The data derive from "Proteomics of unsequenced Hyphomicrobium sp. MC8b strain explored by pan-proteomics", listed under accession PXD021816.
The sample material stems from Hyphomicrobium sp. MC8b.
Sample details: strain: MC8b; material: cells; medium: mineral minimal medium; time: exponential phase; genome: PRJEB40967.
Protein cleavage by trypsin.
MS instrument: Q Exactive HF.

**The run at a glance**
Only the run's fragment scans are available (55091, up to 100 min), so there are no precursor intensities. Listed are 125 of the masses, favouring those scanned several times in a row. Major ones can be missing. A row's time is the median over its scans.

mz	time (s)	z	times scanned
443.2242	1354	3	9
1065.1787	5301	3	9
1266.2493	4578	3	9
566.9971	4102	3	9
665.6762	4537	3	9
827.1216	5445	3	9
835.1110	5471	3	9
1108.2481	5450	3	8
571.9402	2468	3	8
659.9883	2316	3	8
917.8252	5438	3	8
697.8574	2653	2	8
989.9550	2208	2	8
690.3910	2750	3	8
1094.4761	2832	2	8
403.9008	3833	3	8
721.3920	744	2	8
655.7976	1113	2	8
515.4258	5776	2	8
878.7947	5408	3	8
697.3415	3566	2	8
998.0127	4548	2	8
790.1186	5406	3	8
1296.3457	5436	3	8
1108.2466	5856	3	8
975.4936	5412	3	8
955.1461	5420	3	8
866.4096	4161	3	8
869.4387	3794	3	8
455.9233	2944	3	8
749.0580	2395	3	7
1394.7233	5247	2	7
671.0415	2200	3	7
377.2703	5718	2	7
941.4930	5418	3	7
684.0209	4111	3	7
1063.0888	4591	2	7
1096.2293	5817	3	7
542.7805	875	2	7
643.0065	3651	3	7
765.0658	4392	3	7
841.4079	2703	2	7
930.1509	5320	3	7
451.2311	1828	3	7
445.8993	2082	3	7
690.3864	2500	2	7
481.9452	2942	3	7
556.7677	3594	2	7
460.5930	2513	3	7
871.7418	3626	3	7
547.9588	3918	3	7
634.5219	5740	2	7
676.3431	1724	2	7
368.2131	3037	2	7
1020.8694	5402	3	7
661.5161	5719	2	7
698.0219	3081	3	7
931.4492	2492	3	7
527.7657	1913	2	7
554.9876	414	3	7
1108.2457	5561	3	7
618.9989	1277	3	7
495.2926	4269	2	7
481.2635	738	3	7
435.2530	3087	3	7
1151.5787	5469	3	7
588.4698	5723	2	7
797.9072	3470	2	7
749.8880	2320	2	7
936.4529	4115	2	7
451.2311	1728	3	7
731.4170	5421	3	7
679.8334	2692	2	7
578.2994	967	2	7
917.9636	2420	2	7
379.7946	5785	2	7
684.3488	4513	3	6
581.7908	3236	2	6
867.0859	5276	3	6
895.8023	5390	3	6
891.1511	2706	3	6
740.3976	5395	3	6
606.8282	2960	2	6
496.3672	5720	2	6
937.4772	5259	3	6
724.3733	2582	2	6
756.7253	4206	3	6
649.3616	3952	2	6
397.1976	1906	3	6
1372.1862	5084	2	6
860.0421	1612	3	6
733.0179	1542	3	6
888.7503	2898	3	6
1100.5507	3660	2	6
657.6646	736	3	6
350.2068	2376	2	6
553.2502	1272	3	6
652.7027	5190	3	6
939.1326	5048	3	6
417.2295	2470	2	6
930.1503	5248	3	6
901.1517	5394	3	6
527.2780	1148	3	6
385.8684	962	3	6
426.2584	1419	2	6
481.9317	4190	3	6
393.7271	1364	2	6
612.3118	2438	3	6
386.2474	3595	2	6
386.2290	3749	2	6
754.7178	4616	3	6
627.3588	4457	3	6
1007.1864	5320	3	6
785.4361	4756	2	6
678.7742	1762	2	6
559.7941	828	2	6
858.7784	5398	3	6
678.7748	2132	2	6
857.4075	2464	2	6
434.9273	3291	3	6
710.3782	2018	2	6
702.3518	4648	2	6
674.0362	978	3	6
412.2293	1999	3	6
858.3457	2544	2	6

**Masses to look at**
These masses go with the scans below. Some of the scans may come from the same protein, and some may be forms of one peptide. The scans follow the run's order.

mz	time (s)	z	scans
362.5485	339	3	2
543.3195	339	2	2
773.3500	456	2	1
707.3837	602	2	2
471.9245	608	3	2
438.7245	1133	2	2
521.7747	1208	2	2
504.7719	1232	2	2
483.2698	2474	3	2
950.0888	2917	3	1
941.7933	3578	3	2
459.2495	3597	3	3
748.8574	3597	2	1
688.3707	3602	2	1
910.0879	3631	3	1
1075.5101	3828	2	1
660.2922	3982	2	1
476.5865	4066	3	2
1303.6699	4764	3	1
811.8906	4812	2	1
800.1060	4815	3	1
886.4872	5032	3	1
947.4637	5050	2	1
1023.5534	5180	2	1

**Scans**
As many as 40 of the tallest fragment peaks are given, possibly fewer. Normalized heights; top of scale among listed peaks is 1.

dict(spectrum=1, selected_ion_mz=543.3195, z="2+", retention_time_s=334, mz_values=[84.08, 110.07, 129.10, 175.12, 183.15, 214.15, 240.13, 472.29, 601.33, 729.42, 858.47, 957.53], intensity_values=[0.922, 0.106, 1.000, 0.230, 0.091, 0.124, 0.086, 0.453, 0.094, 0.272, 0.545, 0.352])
Fragment matches: imm. K-NH3 (84.08) | y1+ (175.12) | y4+ (472.29) | y5+ (601.33) | y6+ (729.42) | y7+ (858.47) | y8+ (957.53)
Best hit: KVEKEPTVR (99%)

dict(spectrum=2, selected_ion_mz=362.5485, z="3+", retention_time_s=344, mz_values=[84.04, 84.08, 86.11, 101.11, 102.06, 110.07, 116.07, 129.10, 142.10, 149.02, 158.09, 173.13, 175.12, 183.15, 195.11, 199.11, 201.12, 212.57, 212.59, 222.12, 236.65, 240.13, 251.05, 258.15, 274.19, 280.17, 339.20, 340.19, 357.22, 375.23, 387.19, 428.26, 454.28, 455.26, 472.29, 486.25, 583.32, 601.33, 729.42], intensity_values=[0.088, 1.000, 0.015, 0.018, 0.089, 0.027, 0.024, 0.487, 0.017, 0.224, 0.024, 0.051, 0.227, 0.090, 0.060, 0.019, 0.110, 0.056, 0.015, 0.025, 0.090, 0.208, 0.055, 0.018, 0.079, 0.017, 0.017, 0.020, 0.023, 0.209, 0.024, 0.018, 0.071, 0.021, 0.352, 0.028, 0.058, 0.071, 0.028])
Same neutral mass as scan 1, at another charge and at about the same time. Shared peaks include scan 1's y1+, y4+, y5+ and y6+.
Fragment matches: imm. E-H2O (84.04) | imm. K-NH3 (84.08) | a1+ (101.11) | imm. E (102.06) | y1-NH3+ (158.09) | y1+ (175.12) | y4++ (236.65) | y2+ (274.19) | b3-H2O+ (339.20) | b3-NH3+ (340.19) | y3-H2O+ (357.22) | y3+ (375.23) | EKE internal (387.19) | y4-H2O+ (454.28) | y4-NH3+ (455.26) | y4+ (472.29) | VEKE internal (486.25) | y5-H2O+ (583.32) | y5+ (601.33) | y6+ (729.42)
Best hit: KVEKEPTVR (98%)

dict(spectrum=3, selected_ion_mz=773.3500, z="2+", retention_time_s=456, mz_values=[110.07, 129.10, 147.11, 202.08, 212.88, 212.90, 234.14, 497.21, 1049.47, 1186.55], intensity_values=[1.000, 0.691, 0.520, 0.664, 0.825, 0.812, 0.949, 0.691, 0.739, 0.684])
Fragment matches: imm. H (110.07) | y1-H2O+ (129.10) | y1+ (147.11) | b2+ (202.08) | y2+ (234.14) | b5+ (497.21) | y10+ (1186.55)
Best hit: NSSAHFEHEATTSK (90%)

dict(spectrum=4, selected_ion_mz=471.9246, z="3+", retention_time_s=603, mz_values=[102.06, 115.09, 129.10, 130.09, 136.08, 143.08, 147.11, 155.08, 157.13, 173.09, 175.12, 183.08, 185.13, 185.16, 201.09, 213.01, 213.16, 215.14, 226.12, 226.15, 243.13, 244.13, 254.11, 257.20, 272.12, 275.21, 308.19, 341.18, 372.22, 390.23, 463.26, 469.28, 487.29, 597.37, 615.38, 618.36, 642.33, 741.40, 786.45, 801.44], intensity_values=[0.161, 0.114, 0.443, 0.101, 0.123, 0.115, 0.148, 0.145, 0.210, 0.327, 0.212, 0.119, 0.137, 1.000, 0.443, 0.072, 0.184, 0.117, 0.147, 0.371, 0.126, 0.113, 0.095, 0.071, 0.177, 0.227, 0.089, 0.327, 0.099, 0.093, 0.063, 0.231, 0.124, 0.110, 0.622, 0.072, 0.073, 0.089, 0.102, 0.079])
Fragment matches: imm. E (102.06) | y1-H2O+ (129.10) | y1-NH3+ (130.09) | y1+ (147.11) | a2+ (185.16) | b2+ (213.16) | EAA-H2O internal (254.11) | y2-H2O+ (257.20) | EAA internal (272.12) | y2+ (275.21) | y5++ (308.19) | DPK internal (341.18) | y3-H2O+ (372.22) | y3+ (390.23) | PKDK internal (469.28) | y5-H2O+ (597.37) | y5+ (615.38) | y7+ (801.44)
Best hit: VIEAAEADPKDKK (99%)

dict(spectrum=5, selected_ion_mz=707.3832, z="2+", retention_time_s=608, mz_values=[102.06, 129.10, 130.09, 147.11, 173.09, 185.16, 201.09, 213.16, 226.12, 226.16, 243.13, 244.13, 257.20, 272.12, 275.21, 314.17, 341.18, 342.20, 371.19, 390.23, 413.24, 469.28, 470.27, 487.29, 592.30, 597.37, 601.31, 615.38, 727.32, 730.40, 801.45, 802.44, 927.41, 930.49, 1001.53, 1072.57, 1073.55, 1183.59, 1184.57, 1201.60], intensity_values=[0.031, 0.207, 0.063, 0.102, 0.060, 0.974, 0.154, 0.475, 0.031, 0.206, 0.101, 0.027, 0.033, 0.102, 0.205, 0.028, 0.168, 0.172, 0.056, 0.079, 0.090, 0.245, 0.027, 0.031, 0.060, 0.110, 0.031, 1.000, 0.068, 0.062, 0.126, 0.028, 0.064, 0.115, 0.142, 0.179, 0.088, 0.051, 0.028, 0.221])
The same neutral mass as scan 4, in a different charge state and at about the same time. The peaks in common include that scan's b2+, y1+, y2+, y3+, y5+ and y7+.
Fragment matches: imm. E (102.06) | y1-H2O+ (129.10) | y1-NH3+ (130.09) | y1+ (147.11) | EA-CO internal (173.09) | a2+ (185.16) | EA internal (201.09) | b2+ (213.16) | PK internal (226.16) | IE internal (243.13) | KD internal (244.13) | y2-H2O+ (257.20) | EAA internal (272.12) | y2+ (275.21) | IEA internal (314.17) | DPK internal (341.18) | b3+ (342.20) | y3+ (390.23) | b4+ (413.24) | PKDK internal (469.28) | y11-H2O++ (592.30) | y5-H2O+ (597.37) | y11++ (601.31) | y5+ (615.38) | y6+ (730.40) | y7+ (801.45) | y8+ (930.49) | y9+ (1001.53) | y10+ (1072.57) | y11-H2O+ (1183.59) | y11-NH3+ (1184.57) | y11+ (1201.60)
Best hit: VIEAAEADPKDKK (99%)

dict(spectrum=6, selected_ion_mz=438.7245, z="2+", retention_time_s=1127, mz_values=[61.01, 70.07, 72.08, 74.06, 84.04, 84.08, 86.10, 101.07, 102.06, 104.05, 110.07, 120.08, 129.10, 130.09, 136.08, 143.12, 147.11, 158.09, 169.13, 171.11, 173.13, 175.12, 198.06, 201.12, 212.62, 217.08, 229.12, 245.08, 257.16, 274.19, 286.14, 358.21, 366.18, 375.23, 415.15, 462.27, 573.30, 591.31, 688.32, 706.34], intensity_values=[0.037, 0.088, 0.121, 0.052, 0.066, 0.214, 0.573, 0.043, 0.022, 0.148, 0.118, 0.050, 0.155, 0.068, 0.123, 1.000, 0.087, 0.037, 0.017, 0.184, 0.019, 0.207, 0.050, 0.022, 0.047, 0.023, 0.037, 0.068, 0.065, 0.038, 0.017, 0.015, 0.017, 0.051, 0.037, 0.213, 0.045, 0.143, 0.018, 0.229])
Fragment matches: imm. V (72.08) | imm. T (74.06) | imm. E-H2O (84.04) | imm. L/I (86.10) | imm. E (102.06) | a2+ (143.12) | y1-NH3+ (158.09) | b2+ (171.11) | TV-CO internal (173.13) | y1+ (175.12) | TV internal (201.12) | ES internal (217.08) | LD internal (229.12) | DE internal (245.08) | y2-NH3+ (257.16) | y2+ (274.19) | b3+ (286.14) | y3-NH3+ (358.21) | y3+ (375.23) | y4+ (462.27) | y5-H2O+ (573.30) | y5+ (591.31) | y6-H2O+ (688.32) | y6+ (706.34)
Best hit: GLDESTVR (99%)

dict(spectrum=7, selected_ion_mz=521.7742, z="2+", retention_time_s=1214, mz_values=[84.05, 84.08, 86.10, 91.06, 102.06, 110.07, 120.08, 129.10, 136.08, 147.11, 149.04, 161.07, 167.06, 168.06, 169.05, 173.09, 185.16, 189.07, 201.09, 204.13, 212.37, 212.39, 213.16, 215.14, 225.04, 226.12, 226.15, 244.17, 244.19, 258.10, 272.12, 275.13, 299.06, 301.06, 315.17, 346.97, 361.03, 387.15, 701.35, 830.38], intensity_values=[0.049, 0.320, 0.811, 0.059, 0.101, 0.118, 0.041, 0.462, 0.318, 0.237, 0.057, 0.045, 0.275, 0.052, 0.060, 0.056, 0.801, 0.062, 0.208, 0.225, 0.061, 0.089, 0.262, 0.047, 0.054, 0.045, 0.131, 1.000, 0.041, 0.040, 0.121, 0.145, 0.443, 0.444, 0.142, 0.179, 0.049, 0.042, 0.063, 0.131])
Against scan 5, the neutral mass is about 371.22 Da lighter. Recurring here: scan 5's b2+ and y1+. Moved by the same mass: that scan's y5+ to 244.17 (y2+ here), y10+ to 701.35 (y7+ here), y11+ to 830.38 (y8+ here).
Fragment matches: imm. E-H2O (84.05) | imm. K-NH3 (84.08) | imm. L/I (86.10) | imm. E (102.06) | y1-H2O+ (129.10) | y1+ (147.11) | EA-CO internal (173.09) | a2+ (185.16) | EA internal (201.09) | b2+ (213.16) | y2-H2O+ (226.15) | y2+ (244.17) | EAA internal (272.12) | AEAD internal (387.15) | y7+ (701.35) | y8+ (830.38)
Best hit: VIEAAEADPK (90%)

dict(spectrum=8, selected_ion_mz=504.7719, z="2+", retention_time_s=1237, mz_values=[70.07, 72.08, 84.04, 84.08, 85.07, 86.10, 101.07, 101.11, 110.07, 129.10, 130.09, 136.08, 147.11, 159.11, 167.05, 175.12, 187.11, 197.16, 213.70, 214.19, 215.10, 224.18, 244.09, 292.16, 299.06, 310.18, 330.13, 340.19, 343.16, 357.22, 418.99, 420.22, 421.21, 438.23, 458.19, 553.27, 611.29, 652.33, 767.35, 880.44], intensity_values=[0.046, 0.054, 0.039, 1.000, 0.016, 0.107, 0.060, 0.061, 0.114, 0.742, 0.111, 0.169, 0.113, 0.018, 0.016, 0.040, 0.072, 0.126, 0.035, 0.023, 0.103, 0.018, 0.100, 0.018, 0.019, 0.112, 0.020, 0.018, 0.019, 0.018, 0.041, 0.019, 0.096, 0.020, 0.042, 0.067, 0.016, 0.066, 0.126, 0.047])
Fragment matches: imm. V (72.08) | imm. Q-NH3 (84.04) | imm. K-NH3 (84.08) | imm. L/I (86.10) | imm. Q (101.07) | a1+ (101.11) | y1-H2O+ (129.10) | y1-NH3+ (130.09) | imm. Y (136.08) | y1+ (147.11) | a2+ (214.19) | b2-H2O+ (224.18) | y2-H2O+ (292.16) | y2+ (310.18) | DVD internal (330.13) | b3-NH3+ (340.19) | VDQ internal (343.16) | b3+ (357.22) | y3-H2O+ (420.22) | y3-NH3+ (421.21) | y3+ (438.23) | DVDQ internal (458.19) | y4+ (553.27) | y5+ (652.33) | y6+ (767.35) | y7+ (880.44)
Best hit: KIDVDQYK (99%)

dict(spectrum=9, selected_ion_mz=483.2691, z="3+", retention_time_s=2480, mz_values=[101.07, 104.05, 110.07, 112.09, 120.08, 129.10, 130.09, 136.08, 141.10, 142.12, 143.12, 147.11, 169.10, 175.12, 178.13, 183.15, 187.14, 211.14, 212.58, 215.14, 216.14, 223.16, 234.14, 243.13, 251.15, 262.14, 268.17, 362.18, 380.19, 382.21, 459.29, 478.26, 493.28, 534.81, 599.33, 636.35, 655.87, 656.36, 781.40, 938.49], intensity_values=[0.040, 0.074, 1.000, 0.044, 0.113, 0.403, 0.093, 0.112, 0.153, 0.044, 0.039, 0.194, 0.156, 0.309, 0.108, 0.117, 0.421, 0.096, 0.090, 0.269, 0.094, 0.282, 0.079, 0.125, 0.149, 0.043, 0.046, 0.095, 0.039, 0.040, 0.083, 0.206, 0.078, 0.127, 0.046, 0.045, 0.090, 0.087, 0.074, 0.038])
Fragment matches: imm. H (110.07) | imm. R-NH3 (112.09) | PA-CO internal (141.10) | PA internal (169.10) | y1+ (175.12) | LP-CO internal (183.15) | LP internal (211.14) | LE-CO internal (215.14) | a2+ (223.16) | LE internal (243.13) | b2+ (251.15) | b3-H2O+ (362.18) | b3+ (380.19) | y8++ (478.26) | b4+ (493.28) | y9++ (534.81) | y10++ (599.33) | y11++ (655.87) | y5-NH3+ (656.36) | y8-NH3+ (938.49)
Best hit: HLELPANGWVRR (90%)

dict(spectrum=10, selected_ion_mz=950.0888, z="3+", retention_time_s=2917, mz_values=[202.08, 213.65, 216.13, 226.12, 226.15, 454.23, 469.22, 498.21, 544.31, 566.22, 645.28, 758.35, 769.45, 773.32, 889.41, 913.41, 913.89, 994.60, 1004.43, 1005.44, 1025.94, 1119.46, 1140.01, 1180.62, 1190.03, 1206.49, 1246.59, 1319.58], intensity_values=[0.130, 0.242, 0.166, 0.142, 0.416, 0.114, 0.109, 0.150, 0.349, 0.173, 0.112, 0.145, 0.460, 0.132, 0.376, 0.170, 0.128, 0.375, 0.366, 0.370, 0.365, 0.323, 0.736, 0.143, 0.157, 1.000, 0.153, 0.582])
Fragment matches: b2+ (202.08) | SK internal (216.13) | y3+ (498.21) | y4+ (645.28) | y5+ (758.35) | b7+ (773.32) | y6+ (889.41) | b17-NH3++ (913.41) | y7+ (1004.43) | y8+ (1119.46) | y9+ (1206.49) | y10+ (1319.58)
Best hit: NSSAHFEHEATTSKISDDMLFYC(cam)R selected as M+2 (90%)

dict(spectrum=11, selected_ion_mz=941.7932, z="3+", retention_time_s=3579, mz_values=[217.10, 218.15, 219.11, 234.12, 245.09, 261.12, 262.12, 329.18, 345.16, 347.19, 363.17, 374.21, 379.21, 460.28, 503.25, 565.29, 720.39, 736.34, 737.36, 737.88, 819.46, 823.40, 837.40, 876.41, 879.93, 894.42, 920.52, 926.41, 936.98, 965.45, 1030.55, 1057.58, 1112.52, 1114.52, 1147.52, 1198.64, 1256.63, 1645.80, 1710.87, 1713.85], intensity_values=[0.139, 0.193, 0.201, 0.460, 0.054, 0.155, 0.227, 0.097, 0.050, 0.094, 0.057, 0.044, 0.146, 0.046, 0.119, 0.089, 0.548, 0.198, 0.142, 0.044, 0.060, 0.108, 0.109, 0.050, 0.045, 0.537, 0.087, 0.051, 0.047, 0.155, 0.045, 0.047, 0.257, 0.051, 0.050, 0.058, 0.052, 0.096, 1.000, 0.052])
Fragment matches: y2+ (218.15) | a2+ (234.12) | b2-NH3+ (245.09) | b2+ (262.12) | y3-H2O+ (329.18) | b3-H2O+ (345.16) | y3+ (347.19) | b3+ (363.17) | PYI internal (374.21) | y4+ (460.28) | PYIE internal (503.25) | y6+ (720.39) | y7+ (819.46) | y15++ (823.40) | y16++ (879.93) | y8+ (920.52) | y9+ (1057.58) | y15+ (1645.80)
Best hit: NFTNC(cam)DSLLIGDKC(cam)GAHTVPYIEAK (90%)

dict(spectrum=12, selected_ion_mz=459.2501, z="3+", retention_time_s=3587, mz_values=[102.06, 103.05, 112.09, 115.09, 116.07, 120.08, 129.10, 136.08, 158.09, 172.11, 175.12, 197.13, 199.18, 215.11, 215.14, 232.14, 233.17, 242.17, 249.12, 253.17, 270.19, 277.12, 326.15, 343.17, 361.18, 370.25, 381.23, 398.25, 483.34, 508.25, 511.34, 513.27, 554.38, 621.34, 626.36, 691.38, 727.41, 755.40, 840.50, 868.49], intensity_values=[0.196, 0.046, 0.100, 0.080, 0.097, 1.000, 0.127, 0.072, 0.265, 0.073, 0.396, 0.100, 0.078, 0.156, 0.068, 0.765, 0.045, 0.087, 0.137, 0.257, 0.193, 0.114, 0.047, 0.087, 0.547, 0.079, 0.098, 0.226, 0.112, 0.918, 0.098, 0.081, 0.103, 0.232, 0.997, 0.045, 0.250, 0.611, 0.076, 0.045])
Fragment matches: imm. E (102.06) | imm. R-NH3 (112.09) | imm. F (120.08) | y1-NH3+ (158.09) | y1+ (175.12) | y2-NH3+ (215.11) | y2+ (232.14) | FE-CO internal (249.12) | b2-NH3+ (253.17) | b2+ (270.19) | FE internal (277.12) | y3-H2O+ (343.17) | y3+ (361.18) | a3+ (370.25) | b3-NH3+ (381.23) | b3+ (398.25) | a4+ (483.34) | y4+ (508.25) | b4+ (511.34) | RQLD internal (513.27) | y5+ (621.34) | b5+ (626.36) | a6+ (727.41) | b6+ (755.40) | b7+ (868.49)
Best hit: LRQLDELFEGR (99%)

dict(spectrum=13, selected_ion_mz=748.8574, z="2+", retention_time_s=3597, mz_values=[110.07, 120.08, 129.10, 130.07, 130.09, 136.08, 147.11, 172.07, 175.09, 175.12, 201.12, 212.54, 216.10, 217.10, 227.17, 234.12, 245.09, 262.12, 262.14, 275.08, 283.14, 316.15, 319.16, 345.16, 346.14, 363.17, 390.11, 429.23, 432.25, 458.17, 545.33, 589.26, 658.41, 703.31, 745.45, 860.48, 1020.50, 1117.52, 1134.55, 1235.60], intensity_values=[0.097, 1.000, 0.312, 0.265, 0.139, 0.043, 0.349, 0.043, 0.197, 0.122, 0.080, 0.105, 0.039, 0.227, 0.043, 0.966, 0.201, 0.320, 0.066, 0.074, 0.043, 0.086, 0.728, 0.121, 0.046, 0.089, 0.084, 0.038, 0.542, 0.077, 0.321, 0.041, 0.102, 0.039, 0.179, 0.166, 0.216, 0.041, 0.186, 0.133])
Fragment matches: imm. F (120.08) | y1-H2O+ (129.10) | y1-NH3+ (130.09) | y1+ (147.11) | SL internal (201.12) | TN internal (216.10) | LL internal (227.17) | a2+ (234.12) | b2-NH3+ (245.09) | b2+ (262.12) | y2+ (262.14) | NC(cam) internal (275.08) | DSL internal (316.15) | y3+ (319.16) | b3-H2O+ (345.16) | b3-NH3+ (346.14) | b3+ (363.17) | NC(cam)D internal (390.11) | DSLL internal (429.23) | y4+ (432.25) | y5+ (545.33) | y6+ (658.41) | y7+ (745.45) | y8+ (860.48) | y9+ (1020.50) | y10-NH3+ (1117.52) | y10+ (1134.55) | y11+ (1235.60)
Best hit: NFTNC(cam)DSLLIGDK (99%)

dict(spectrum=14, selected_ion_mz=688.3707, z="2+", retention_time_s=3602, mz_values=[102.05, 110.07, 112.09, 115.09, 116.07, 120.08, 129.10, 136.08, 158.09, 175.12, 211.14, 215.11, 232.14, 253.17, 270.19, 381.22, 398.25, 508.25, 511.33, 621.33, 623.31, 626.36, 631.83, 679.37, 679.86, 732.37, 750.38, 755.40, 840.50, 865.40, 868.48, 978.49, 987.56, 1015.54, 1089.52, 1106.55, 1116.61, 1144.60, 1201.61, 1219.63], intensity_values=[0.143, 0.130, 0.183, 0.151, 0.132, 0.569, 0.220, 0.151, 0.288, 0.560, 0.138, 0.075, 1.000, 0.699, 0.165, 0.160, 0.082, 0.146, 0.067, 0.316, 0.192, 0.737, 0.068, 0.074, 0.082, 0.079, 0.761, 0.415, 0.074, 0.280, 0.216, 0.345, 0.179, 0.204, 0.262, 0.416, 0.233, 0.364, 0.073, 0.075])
The same neutral mass as scan 12, at another charge and at about the same time. Shared peaks include scan 12's b4+, b5+, b6+, b7+, y1+, y2+, y4+ and y5+.
Fragment matches: imm. E (102.05) | imm. R-NH3 (112.09) | imm. F (120.08) | y1-NH3+ (158.09) | y1+ (175.12) | y2-NH3+ (215.11) | y2+ (232.14) | b2-NH3+ (253.17) | b2+ (270.19) | b3-NH3+ (381.22) | b3+ (398.25) | y4+ (508.25) | b4+ (511.33) | y5+ (621.33) | y10-NH3++ (623.31) | b5+ (626.36) | y10++ (631.83) | precursor-H2O++ (679.37) | precursor-NH3++ (679.86) | y6-H2O+ (732.37) | y6+ (750.38) | b6+ (755.40) | a7+ (840.50) | y7+ (865.40) | b7+ (868.48) | y8+ (978.49) | y9-NH3+ (1089.52) | y9+ (1106.55) | a9+ (1116.61) | b9+ (1144.60) | b10+ (1201.61)
Best hit: LRQLDELFEGR (99%)

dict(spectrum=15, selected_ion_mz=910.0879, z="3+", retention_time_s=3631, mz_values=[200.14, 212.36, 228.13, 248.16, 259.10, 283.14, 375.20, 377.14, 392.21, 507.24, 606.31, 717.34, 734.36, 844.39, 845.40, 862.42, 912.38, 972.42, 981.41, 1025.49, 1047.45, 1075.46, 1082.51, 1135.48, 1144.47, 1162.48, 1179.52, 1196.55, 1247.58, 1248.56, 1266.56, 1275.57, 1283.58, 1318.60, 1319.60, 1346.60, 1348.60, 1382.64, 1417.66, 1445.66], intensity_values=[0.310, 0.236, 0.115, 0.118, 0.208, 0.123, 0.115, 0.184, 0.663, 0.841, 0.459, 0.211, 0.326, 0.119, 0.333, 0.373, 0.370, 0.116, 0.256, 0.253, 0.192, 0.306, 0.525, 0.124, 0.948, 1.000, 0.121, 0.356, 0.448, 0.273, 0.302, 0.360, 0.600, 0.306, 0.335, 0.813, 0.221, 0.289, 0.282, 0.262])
Fragment matches: QV-CO internal (200.14) | QV internal (228.13) | y2+ (248.16) | SNG internal (259.10) | y4+ (392.21) | y5+ (507.24) | y6+ (606.31) | y7-NH3+ (717.34) | y7+ (734.36) | y8-NH3+ (845.40) | y8+ (862.42) | b8+ (912.38) | y9+ (1025.49) | y10+ (1082.51) | b10-H2O+ (1144.47) | b10+ (1162.48) | y11-NH3+ (1179.52) | y11+ (1196.55) | y12-NH3+ (1266.56) | b11+ (1275.57) | y12+ (1283.58) | a12+ (1318.60) | a12+ isotope (1319.60) | b12+ (1346.60) | y13+ (1382.64) | b13+ (1445.66)
Best hit: GDYSRGEFYSIAVSNGYQQVDSGTK (99%)

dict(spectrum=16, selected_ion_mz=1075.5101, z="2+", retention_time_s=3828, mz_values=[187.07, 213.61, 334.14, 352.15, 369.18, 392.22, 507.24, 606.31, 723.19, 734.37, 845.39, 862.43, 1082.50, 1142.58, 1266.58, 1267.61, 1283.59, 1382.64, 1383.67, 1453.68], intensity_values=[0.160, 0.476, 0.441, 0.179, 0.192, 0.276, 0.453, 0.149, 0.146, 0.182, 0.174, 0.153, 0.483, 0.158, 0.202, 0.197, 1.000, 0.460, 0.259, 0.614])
Relative to scan 15, the neutral mass is about 578.24 Da lighter. Recurring here: scan 15's y4+, y5+, y6+, y7+, y8+, y10+, y12+ and y13+. Moved by the same mass: scan 15's b8+ to 334.14 (b3+ here).
Fragment matches: b2+ (187.07) | b3+ (334.14) | y4+ (392.22) | y5+ (507.24) | y6+ (606.31) | y7+ (734.37) | y8-NH3+ (845.39) | y8+ (862.43) | y10+ (1082.50) | y12-NH3+ (1266.58) | y12+ (1283.59) | y13+ (1382.64) | y14+ (1453.68)
Best hit: GEFYSIAVSNGYQQVDSGTK (99%)

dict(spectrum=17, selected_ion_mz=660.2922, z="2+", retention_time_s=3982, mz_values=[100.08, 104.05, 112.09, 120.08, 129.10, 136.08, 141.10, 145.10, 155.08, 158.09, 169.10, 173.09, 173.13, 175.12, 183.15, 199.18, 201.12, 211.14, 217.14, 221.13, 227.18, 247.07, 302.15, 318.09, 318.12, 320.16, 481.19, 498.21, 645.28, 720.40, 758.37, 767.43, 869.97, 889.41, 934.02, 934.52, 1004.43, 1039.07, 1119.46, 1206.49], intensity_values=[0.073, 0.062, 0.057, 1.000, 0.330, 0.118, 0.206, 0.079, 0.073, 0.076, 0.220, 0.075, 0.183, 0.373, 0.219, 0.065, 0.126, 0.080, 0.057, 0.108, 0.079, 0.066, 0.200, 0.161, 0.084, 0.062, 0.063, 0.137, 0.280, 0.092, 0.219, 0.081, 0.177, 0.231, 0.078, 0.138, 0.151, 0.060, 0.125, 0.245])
Fragment matches: imm. M (104.05) | imm. R-NH3 (112.09) | imm. F (120.08) | imm. Y (136.08) | y1-NH3+ (158.09) | a2+ (173.13) | y1+ (175.12) | b2+ (201.12) | DM internal (247.07) | y2-NH3+ (318.12) | y3-NH3+ (481.19) | y3+ (498.21) | y4+ (645.28) | y5+ (758.37) | y6+ (889.41) | y7+ (1004.43) | y8+ (1119.46) | y9+ (1206.49)
Best hit: ISDDMLFYC(cam)R (99%)

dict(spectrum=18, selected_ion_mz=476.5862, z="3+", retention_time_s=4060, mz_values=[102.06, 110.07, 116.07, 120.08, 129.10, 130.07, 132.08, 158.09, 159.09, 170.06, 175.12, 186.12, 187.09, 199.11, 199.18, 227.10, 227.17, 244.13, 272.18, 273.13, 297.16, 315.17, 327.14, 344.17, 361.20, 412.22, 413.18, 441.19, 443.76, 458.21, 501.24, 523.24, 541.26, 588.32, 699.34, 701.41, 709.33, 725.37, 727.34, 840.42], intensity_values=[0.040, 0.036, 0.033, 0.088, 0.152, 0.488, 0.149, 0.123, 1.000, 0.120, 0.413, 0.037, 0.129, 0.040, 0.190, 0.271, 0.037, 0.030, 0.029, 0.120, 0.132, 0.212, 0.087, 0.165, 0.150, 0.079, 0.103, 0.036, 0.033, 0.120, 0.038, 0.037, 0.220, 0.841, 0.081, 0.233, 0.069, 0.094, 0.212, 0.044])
Fragment matches: imm. E (102.06) | y1-NH3+ (158.09) | imm. W (159.09) | y1+ (175.12) | b2+ (186.12) | EP-CO internal (199.11) | LL-CO internal (199.18) | EP internal (227.10) | LL internal (227.17) | b3-H2O+ (297.16) | b3+ (315.17) | y2-NH3+ (344.17) | y2+ (361.20) | b4+ (412.22) | PEW internal (413.18) | y3-NH3+ (458.21) | b5+ (541.26) | y4+ (588.32) | a6+ (699.34) | y5+ (701.41) | b6-H2O+ (709.33) | b6+ (727.34) | b7+ (840.42)
Best hit: KGEPEWLLNWR (99%)

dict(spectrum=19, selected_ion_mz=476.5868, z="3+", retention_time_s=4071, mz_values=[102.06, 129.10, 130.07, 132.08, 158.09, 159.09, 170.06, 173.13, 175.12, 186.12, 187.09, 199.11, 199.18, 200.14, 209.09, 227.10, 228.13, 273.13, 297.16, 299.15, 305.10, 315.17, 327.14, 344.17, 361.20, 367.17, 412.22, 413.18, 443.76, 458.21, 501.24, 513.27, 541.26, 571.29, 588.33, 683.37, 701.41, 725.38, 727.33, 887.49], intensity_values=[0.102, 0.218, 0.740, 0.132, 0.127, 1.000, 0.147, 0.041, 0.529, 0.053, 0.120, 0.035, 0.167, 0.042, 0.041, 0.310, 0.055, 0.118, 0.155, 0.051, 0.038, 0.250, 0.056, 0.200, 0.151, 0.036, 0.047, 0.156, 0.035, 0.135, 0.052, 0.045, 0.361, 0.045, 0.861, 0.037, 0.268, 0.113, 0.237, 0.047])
The same precursor as scan 18 and at about the same time. The peaks in common include that scan's b3+, b4+, b5+, b6+, y1+, y2+, y4+ and y5+.
Fragment matches: imm. E (102.06) | y1-NH3+ (158.09) | imm. W (159.09) | y1+ (175.12) | b2+ (186.12) | EP-CO internal (199.11) | LN-CO internal (200.14) | EP-H2O internal (209.09) | EP internal (227.10) | LN internal (228.13) | b3-H2O+ (297.16) | b3+ (315.17) | y2-NH3+ (344.17) | y2+ (361.20) | b4+ (412.22) | PEW internal (413.18) | y3-NH3+ (458.21) | a5+ (513.27) | b5+ (541.26) | y4+ (588.33) | y5+ (701.41) | b6+ (727.33) | y6+ (887.49)
Best hit: KGEPEWLLNWR (99%)

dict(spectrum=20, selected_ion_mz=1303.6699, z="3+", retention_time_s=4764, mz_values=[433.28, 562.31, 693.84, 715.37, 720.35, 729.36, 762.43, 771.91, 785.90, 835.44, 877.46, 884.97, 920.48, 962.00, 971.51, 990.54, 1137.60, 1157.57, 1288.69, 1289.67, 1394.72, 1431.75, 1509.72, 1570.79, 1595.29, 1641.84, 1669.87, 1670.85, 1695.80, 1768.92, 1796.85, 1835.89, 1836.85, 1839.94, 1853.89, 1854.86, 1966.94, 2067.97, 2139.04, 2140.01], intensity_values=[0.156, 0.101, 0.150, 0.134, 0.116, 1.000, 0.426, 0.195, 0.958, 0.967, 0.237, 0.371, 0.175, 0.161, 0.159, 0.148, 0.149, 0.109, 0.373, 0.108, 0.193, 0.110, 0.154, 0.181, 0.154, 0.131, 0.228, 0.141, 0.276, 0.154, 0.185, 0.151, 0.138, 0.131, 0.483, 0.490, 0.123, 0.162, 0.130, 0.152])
Fragment matches: y4+ (433.28) | y5+ (562.31) | b13++ (693.84) | b14-H2O++ (720.35) | b14++ (729.36) | y7+ (762.43) | b15++ (785.90) | b16++ (835.44) | y8+ (877.46) | b17++ (884.97) | b18++ (920.48) | b19-H2O++ (962.00) | b9+ (971.51) | y9+ (990.54) | y10+ (1137.60) | b11+ (1157.57) | y12+ (1394.72) | y13+ (1509.72) | b15+ (1570.79) | b16+ (1669.87) | y31++ (1670.85) | y15+ (1695.80) | b17+ (1768.92) | y16+ (1796.85) | y17-H2O+ (1835.89) | y17-NH3+ (1836.85) | b18+ (1839.94) | y17+ (1853.89) | y18+ (1966.94) | y19+ (2067.97) | y20+ (2139.04)
Best hit: THGSALFTRGETQALVVATLGTGEDEQFIDSLEGTKK selected as M+2 (99%)

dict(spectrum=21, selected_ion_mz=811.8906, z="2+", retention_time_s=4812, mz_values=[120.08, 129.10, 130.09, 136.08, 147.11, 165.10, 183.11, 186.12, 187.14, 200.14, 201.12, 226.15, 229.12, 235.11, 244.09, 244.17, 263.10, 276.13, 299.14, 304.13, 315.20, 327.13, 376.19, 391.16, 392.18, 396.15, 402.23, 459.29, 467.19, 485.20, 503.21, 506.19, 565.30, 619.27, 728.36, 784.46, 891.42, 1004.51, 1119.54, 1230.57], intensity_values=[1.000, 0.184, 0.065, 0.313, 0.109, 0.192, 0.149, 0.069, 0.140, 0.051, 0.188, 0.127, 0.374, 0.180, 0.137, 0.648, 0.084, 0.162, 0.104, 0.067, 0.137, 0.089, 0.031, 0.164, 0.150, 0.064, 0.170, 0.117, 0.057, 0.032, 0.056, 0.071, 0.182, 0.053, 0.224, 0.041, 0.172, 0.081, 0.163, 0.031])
Fragment matches: imm. F (120.08) | y1-H2O+ (129.10) | y1-NH3+ (130.09) | imm. Y (136.08) | y1+ (147.11) | a2+ (201.12) | y2-H2O+ (226.15) | b2+ (229.12) | DF-CO internal (235.11) | QD internal (244.09) | y2+ (244.17) | DF internal (263.10) | FQ internal (276.13) | YY-CO internal (299.14) | y3+ (315.20) | YY internal (327.13) | b3+ (376.19) | DFQ internal (391.16) | DLY internal (392.18) | y4+ (402.23) | YYSA internal (485.20) | DFQD internal (506.19) | y5+ (565.30) | b5+ (619.27) | y6+ (728.36) | y7+ (891.42) | y8+ (1004.51) | y9+ (1119.54) | y10-NH3+ (1230.57)
Best hit: IDFQDLYYYSAPK (99%)

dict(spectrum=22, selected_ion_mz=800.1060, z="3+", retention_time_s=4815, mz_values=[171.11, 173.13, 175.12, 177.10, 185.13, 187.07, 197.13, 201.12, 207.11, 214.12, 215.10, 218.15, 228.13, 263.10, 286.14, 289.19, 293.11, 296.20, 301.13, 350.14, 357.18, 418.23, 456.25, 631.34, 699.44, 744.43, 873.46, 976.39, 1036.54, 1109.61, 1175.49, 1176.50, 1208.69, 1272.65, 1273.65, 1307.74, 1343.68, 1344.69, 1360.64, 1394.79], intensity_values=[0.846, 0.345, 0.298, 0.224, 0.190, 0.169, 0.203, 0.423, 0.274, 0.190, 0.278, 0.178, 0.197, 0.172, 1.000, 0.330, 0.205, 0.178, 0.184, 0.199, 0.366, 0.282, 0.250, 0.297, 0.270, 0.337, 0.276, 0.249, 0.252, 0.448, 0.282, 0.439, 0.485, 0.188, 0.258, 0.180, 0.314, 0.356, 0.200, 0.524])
Fragment matches: b2+ (171.11) | AVD internal (286.14) | FDS internal (350.14) | AVDA internal (357.18) | b5+ (456.25) | y9+ (1109.61) | y10+ (1208.69) | y11+ (1307.74) | y12+ (1394.79)
Best hit: VAVDAVFDSVSVVTTFKDELKK selected as M+1 (90%)

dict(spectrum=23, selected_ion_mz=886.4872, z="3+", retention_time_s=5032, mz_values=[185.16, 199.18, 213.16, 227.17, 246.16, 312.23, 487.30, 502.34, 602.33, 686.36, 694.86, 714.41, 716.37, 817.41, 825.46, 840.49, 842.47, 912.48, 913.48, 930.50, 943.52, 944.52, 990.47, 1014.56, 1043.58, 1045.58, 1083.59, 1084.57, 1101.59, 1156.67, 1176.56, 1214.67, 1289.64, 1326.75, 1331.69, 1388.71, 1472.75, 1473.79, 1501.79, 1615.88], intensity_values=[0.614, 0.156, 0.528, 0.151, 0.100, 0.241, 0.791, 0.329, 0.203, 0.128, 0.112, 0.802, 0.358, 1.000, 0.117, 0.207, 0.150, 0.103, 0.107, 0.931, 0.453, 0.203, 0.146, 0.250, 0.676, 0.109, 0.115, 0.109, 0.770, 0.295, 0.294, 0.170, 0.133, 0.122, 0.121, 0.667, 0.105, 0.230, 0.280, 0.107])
Fragment matches: a2+ (185.16) | LL-CO internal (199.18) | b2+ (213.16) | LL internal (227.17) | y2+ (246.16) | y5+ (487.30) | y6+ (602.33) | b13++ (694.86) | y7+ (716.37) | y8+ (817.41) | b8+ (840.49) | y9-H2O+ (912.48) | y9-NH3+ (913.48) | y9+ (930.50) | y10+ (1043.58) | b10-H2O+ (1083.59) | b10-NH3+ (1084.57) | y11+ (1156.67) | b12+ (1331.69) | b13+ (1388.71) | b14+ (1501.79)
Best hit: VISVGRLDFNTEGLLLLTNDGALAR (90%)

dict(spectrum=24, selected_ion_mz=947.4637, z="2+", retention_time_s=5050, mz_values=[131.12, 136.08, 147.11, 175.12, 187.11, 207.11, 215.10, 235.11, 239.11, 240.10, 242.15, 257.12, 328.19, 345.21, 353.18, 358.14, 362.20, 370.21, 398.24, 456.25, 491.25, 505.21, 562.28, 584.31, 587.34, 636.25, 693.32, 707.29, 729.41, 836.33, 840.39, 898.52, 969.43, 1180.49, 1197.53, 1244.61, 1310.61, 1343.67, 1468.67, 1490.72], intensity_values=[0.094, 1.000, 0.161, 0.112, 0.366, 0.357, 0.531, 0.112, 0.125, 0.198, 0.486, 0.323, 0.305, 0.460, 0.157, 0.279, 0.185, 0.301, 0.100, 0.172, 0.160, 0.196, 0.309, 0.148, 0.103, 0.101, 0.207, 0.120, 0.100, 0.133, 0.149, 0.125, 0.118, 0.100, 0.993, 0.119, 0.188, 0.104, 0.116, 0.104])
Fragment matches: y1+ (147.11) | a2+ (187.11) | b2+ (215.10) | LQ internal (242.15) | QQ internal (257.12) | b3+ (328.19) | PME internal (358.14) | y3+ (362.20) | LQQ internal (370.21) | b4+ (456.25) | y4+ (491.25) | PMEF internal (505.21) | y5+ (562.28) | b5+ (584.31) | PMEFM internal (636.25) | y6+ (693.32) | PMEFMA internal (707.29) | y7+ (840.39) | y8+ (969.43) | y10-NH3+ (1180.49) | y10+ (1197.53) | y11+ (1310.61)
Best hit: DVLQQLPMEFMAESQK (90%)

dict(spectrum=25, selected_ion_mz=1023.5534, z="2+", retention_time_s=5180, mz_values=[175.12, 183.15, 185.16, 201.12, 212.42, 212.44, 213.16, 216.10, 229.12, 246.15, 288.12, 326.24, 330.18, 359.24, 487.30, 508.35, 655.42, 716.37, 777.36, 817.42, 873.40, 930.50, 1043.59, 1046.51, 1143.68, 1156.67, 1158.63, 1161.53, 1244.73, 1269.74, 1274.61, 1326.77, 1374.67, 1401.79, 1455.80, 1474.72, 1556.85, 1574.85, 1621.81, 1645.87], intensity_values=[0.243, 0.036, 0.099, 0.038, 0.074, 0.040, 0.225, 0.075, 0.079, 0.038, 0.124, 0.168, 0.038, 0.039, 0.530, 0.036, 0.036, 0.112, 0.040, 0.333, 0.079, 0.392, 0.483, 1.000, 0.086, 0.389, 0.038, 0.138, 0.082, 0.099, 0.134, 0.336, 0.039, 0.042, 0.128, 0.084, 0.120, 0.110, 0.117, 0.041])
Against scan 23, this peptide measures about 611.35 Da lighter. The peaks in common include scan 23's y2+, y5+, y7+, y8+, y9+, y10+ and y11+. Moved by the same mass: that scan's b13+ to 777.36 (b7+ here).
Fragment matches: y1+ (175.12) | a2+ (201.12) | NT internal (216.10) | b2+ (229.12) | y2+ (246.15) | TEG internal (288.12) | y3+ (359.24) | y5+ (487.30) | y7+ (716.37) | b7+ (777.36) | y8+ (817.42) | b8-NH3+ (873.40) | y9+ (930.50) | y10+ (1043.59) | y11+ (1156.67) | y12+ (1269.74) | y13+ (1326.77) | y14+ (1455.80) | y15+ (1556.85)
Best hit: LDFNTEGLLLLTNDGALAR (90%)

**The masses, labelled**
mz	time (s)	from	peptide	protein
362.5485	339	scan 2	KVEKEPTVR	rplS
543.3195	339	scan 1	KVEKEPTVR	rplS
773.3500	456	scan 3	NSSAHFEHEATTSK	Iron-regulated ABC transporter membrane component SufB (A0A1I7N0G8)
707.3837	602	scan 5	VIEAAEADPKDKK	rplS
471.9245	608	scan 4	VIEAAEADPKDKK	rplS
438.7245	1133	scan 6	GLDESTVR	Iron-regulated ABC transporter membrane component SufB (A0A1I7N0G8)
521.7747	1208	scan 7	VIEAAEADPK	rplS
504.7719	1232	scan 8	KIDVDQYK	Iron-regulated ABC transporter membrane component SufB (A0A1I7N0G8)
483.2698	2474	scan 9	HLELPANGWVRR	Pseudouridine synthase (N0B607)
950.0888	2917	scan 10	NSSAHFEHEATTSKISDDMLFYC(cam)R selected as M+2	Iron-regulated ABC transporter membrane component SufB (A0A1I7N0G8)
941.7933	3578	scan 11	NFTNC(cam)DSLLIGDKC(cam)GAHTVPYIEAK	Iron-regulated ABC transporter membrane component SufB (A0A1I7N0G8)
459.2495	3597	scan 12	LRQLDELFEGR	-
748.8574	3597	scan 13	NFTNC(cam)DSLLIGDK	Iron-regulated ABC transporter membrane component SufB (A0A1I7N0G8)
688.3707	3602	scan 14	LRQLDELFEGR	-
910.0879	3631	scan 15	GDYSRGEFYSIAVSNGYQQVDSGTK	Iron-regulated ABC transporter membrane component SufB (A0A1I7N0G8)
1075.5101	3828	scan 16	GEFYSIAVSNGYQQVDSGTK	Iron-regulated ABC transporter membrane component SufB (A0A1I7N0G8)
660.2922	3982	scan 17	ISDDMLFYC(cam)R	Iron-regulated ABC transporter membrane component SufB (A0A1I7N0G8)
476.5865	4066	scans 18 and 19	KGEPEWLLNWR	Iron-regulated ABC transporter membrane component SufB (A0A1I7N0G8)
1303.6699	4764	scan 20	THGSALFTRGETQALVVATLGTGEDEQFIDSLEGTKK selected as M+2	-
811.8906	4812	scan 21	IDFQDLYYYSAPK	Iron-regulated ABC transporter membrane component SufB (A0A1I7N0G8)
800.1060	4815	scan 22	VAVDAVFDSVSVVTTFKDELKK selected as M+1	Iron-regulated ABC transporter membrane component SufB (A0A1I7N0G8)
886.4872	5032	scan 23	VISVGRLDFNTEGLLLLTNDGALAR	Pseudouridine synthase (N0B607)
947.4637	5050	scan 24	DVLQQLPMEFMAESQK	Iron-regulated ABC transporter membrane component SufB (A0A1I7N0G8)
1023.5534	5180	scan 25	LDFNTEGLLLLTNDGALAR	Pseudouridine synthase (N0B607)

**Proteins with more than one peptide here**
- Scans 1, 2, 4, 5 and 7: 3 peptides of Large ribosomal subunit protein bL19 (rplS, N0BC26, Hyphomicrobium denitrificans). These scans cover residues 36-48 and 50-58 of its 231 residues.
- Scans 3, 6, 8, 10, 11, 13, 15, 16, 17, 18, 19, 21, 22 and 24: 13 peptides of Iron-regulated ABC transporter membrane component SufB (SAMN04488557_0942, A0A1I7N0G8, Hyphomicrobium facile). These scans cover residues 13-20, 35-42, 48-58, 81-93, 133-154, 330-354, 395-443 and 463-478 of its 489 residues.
- Scans 9, 23 and 25: 3 peptides of Pseudouridine synthase (HYPDE_36563, N0B607, Hyphomicrobium denitrificans). These scans cover residues 132-168 of its 302 residues.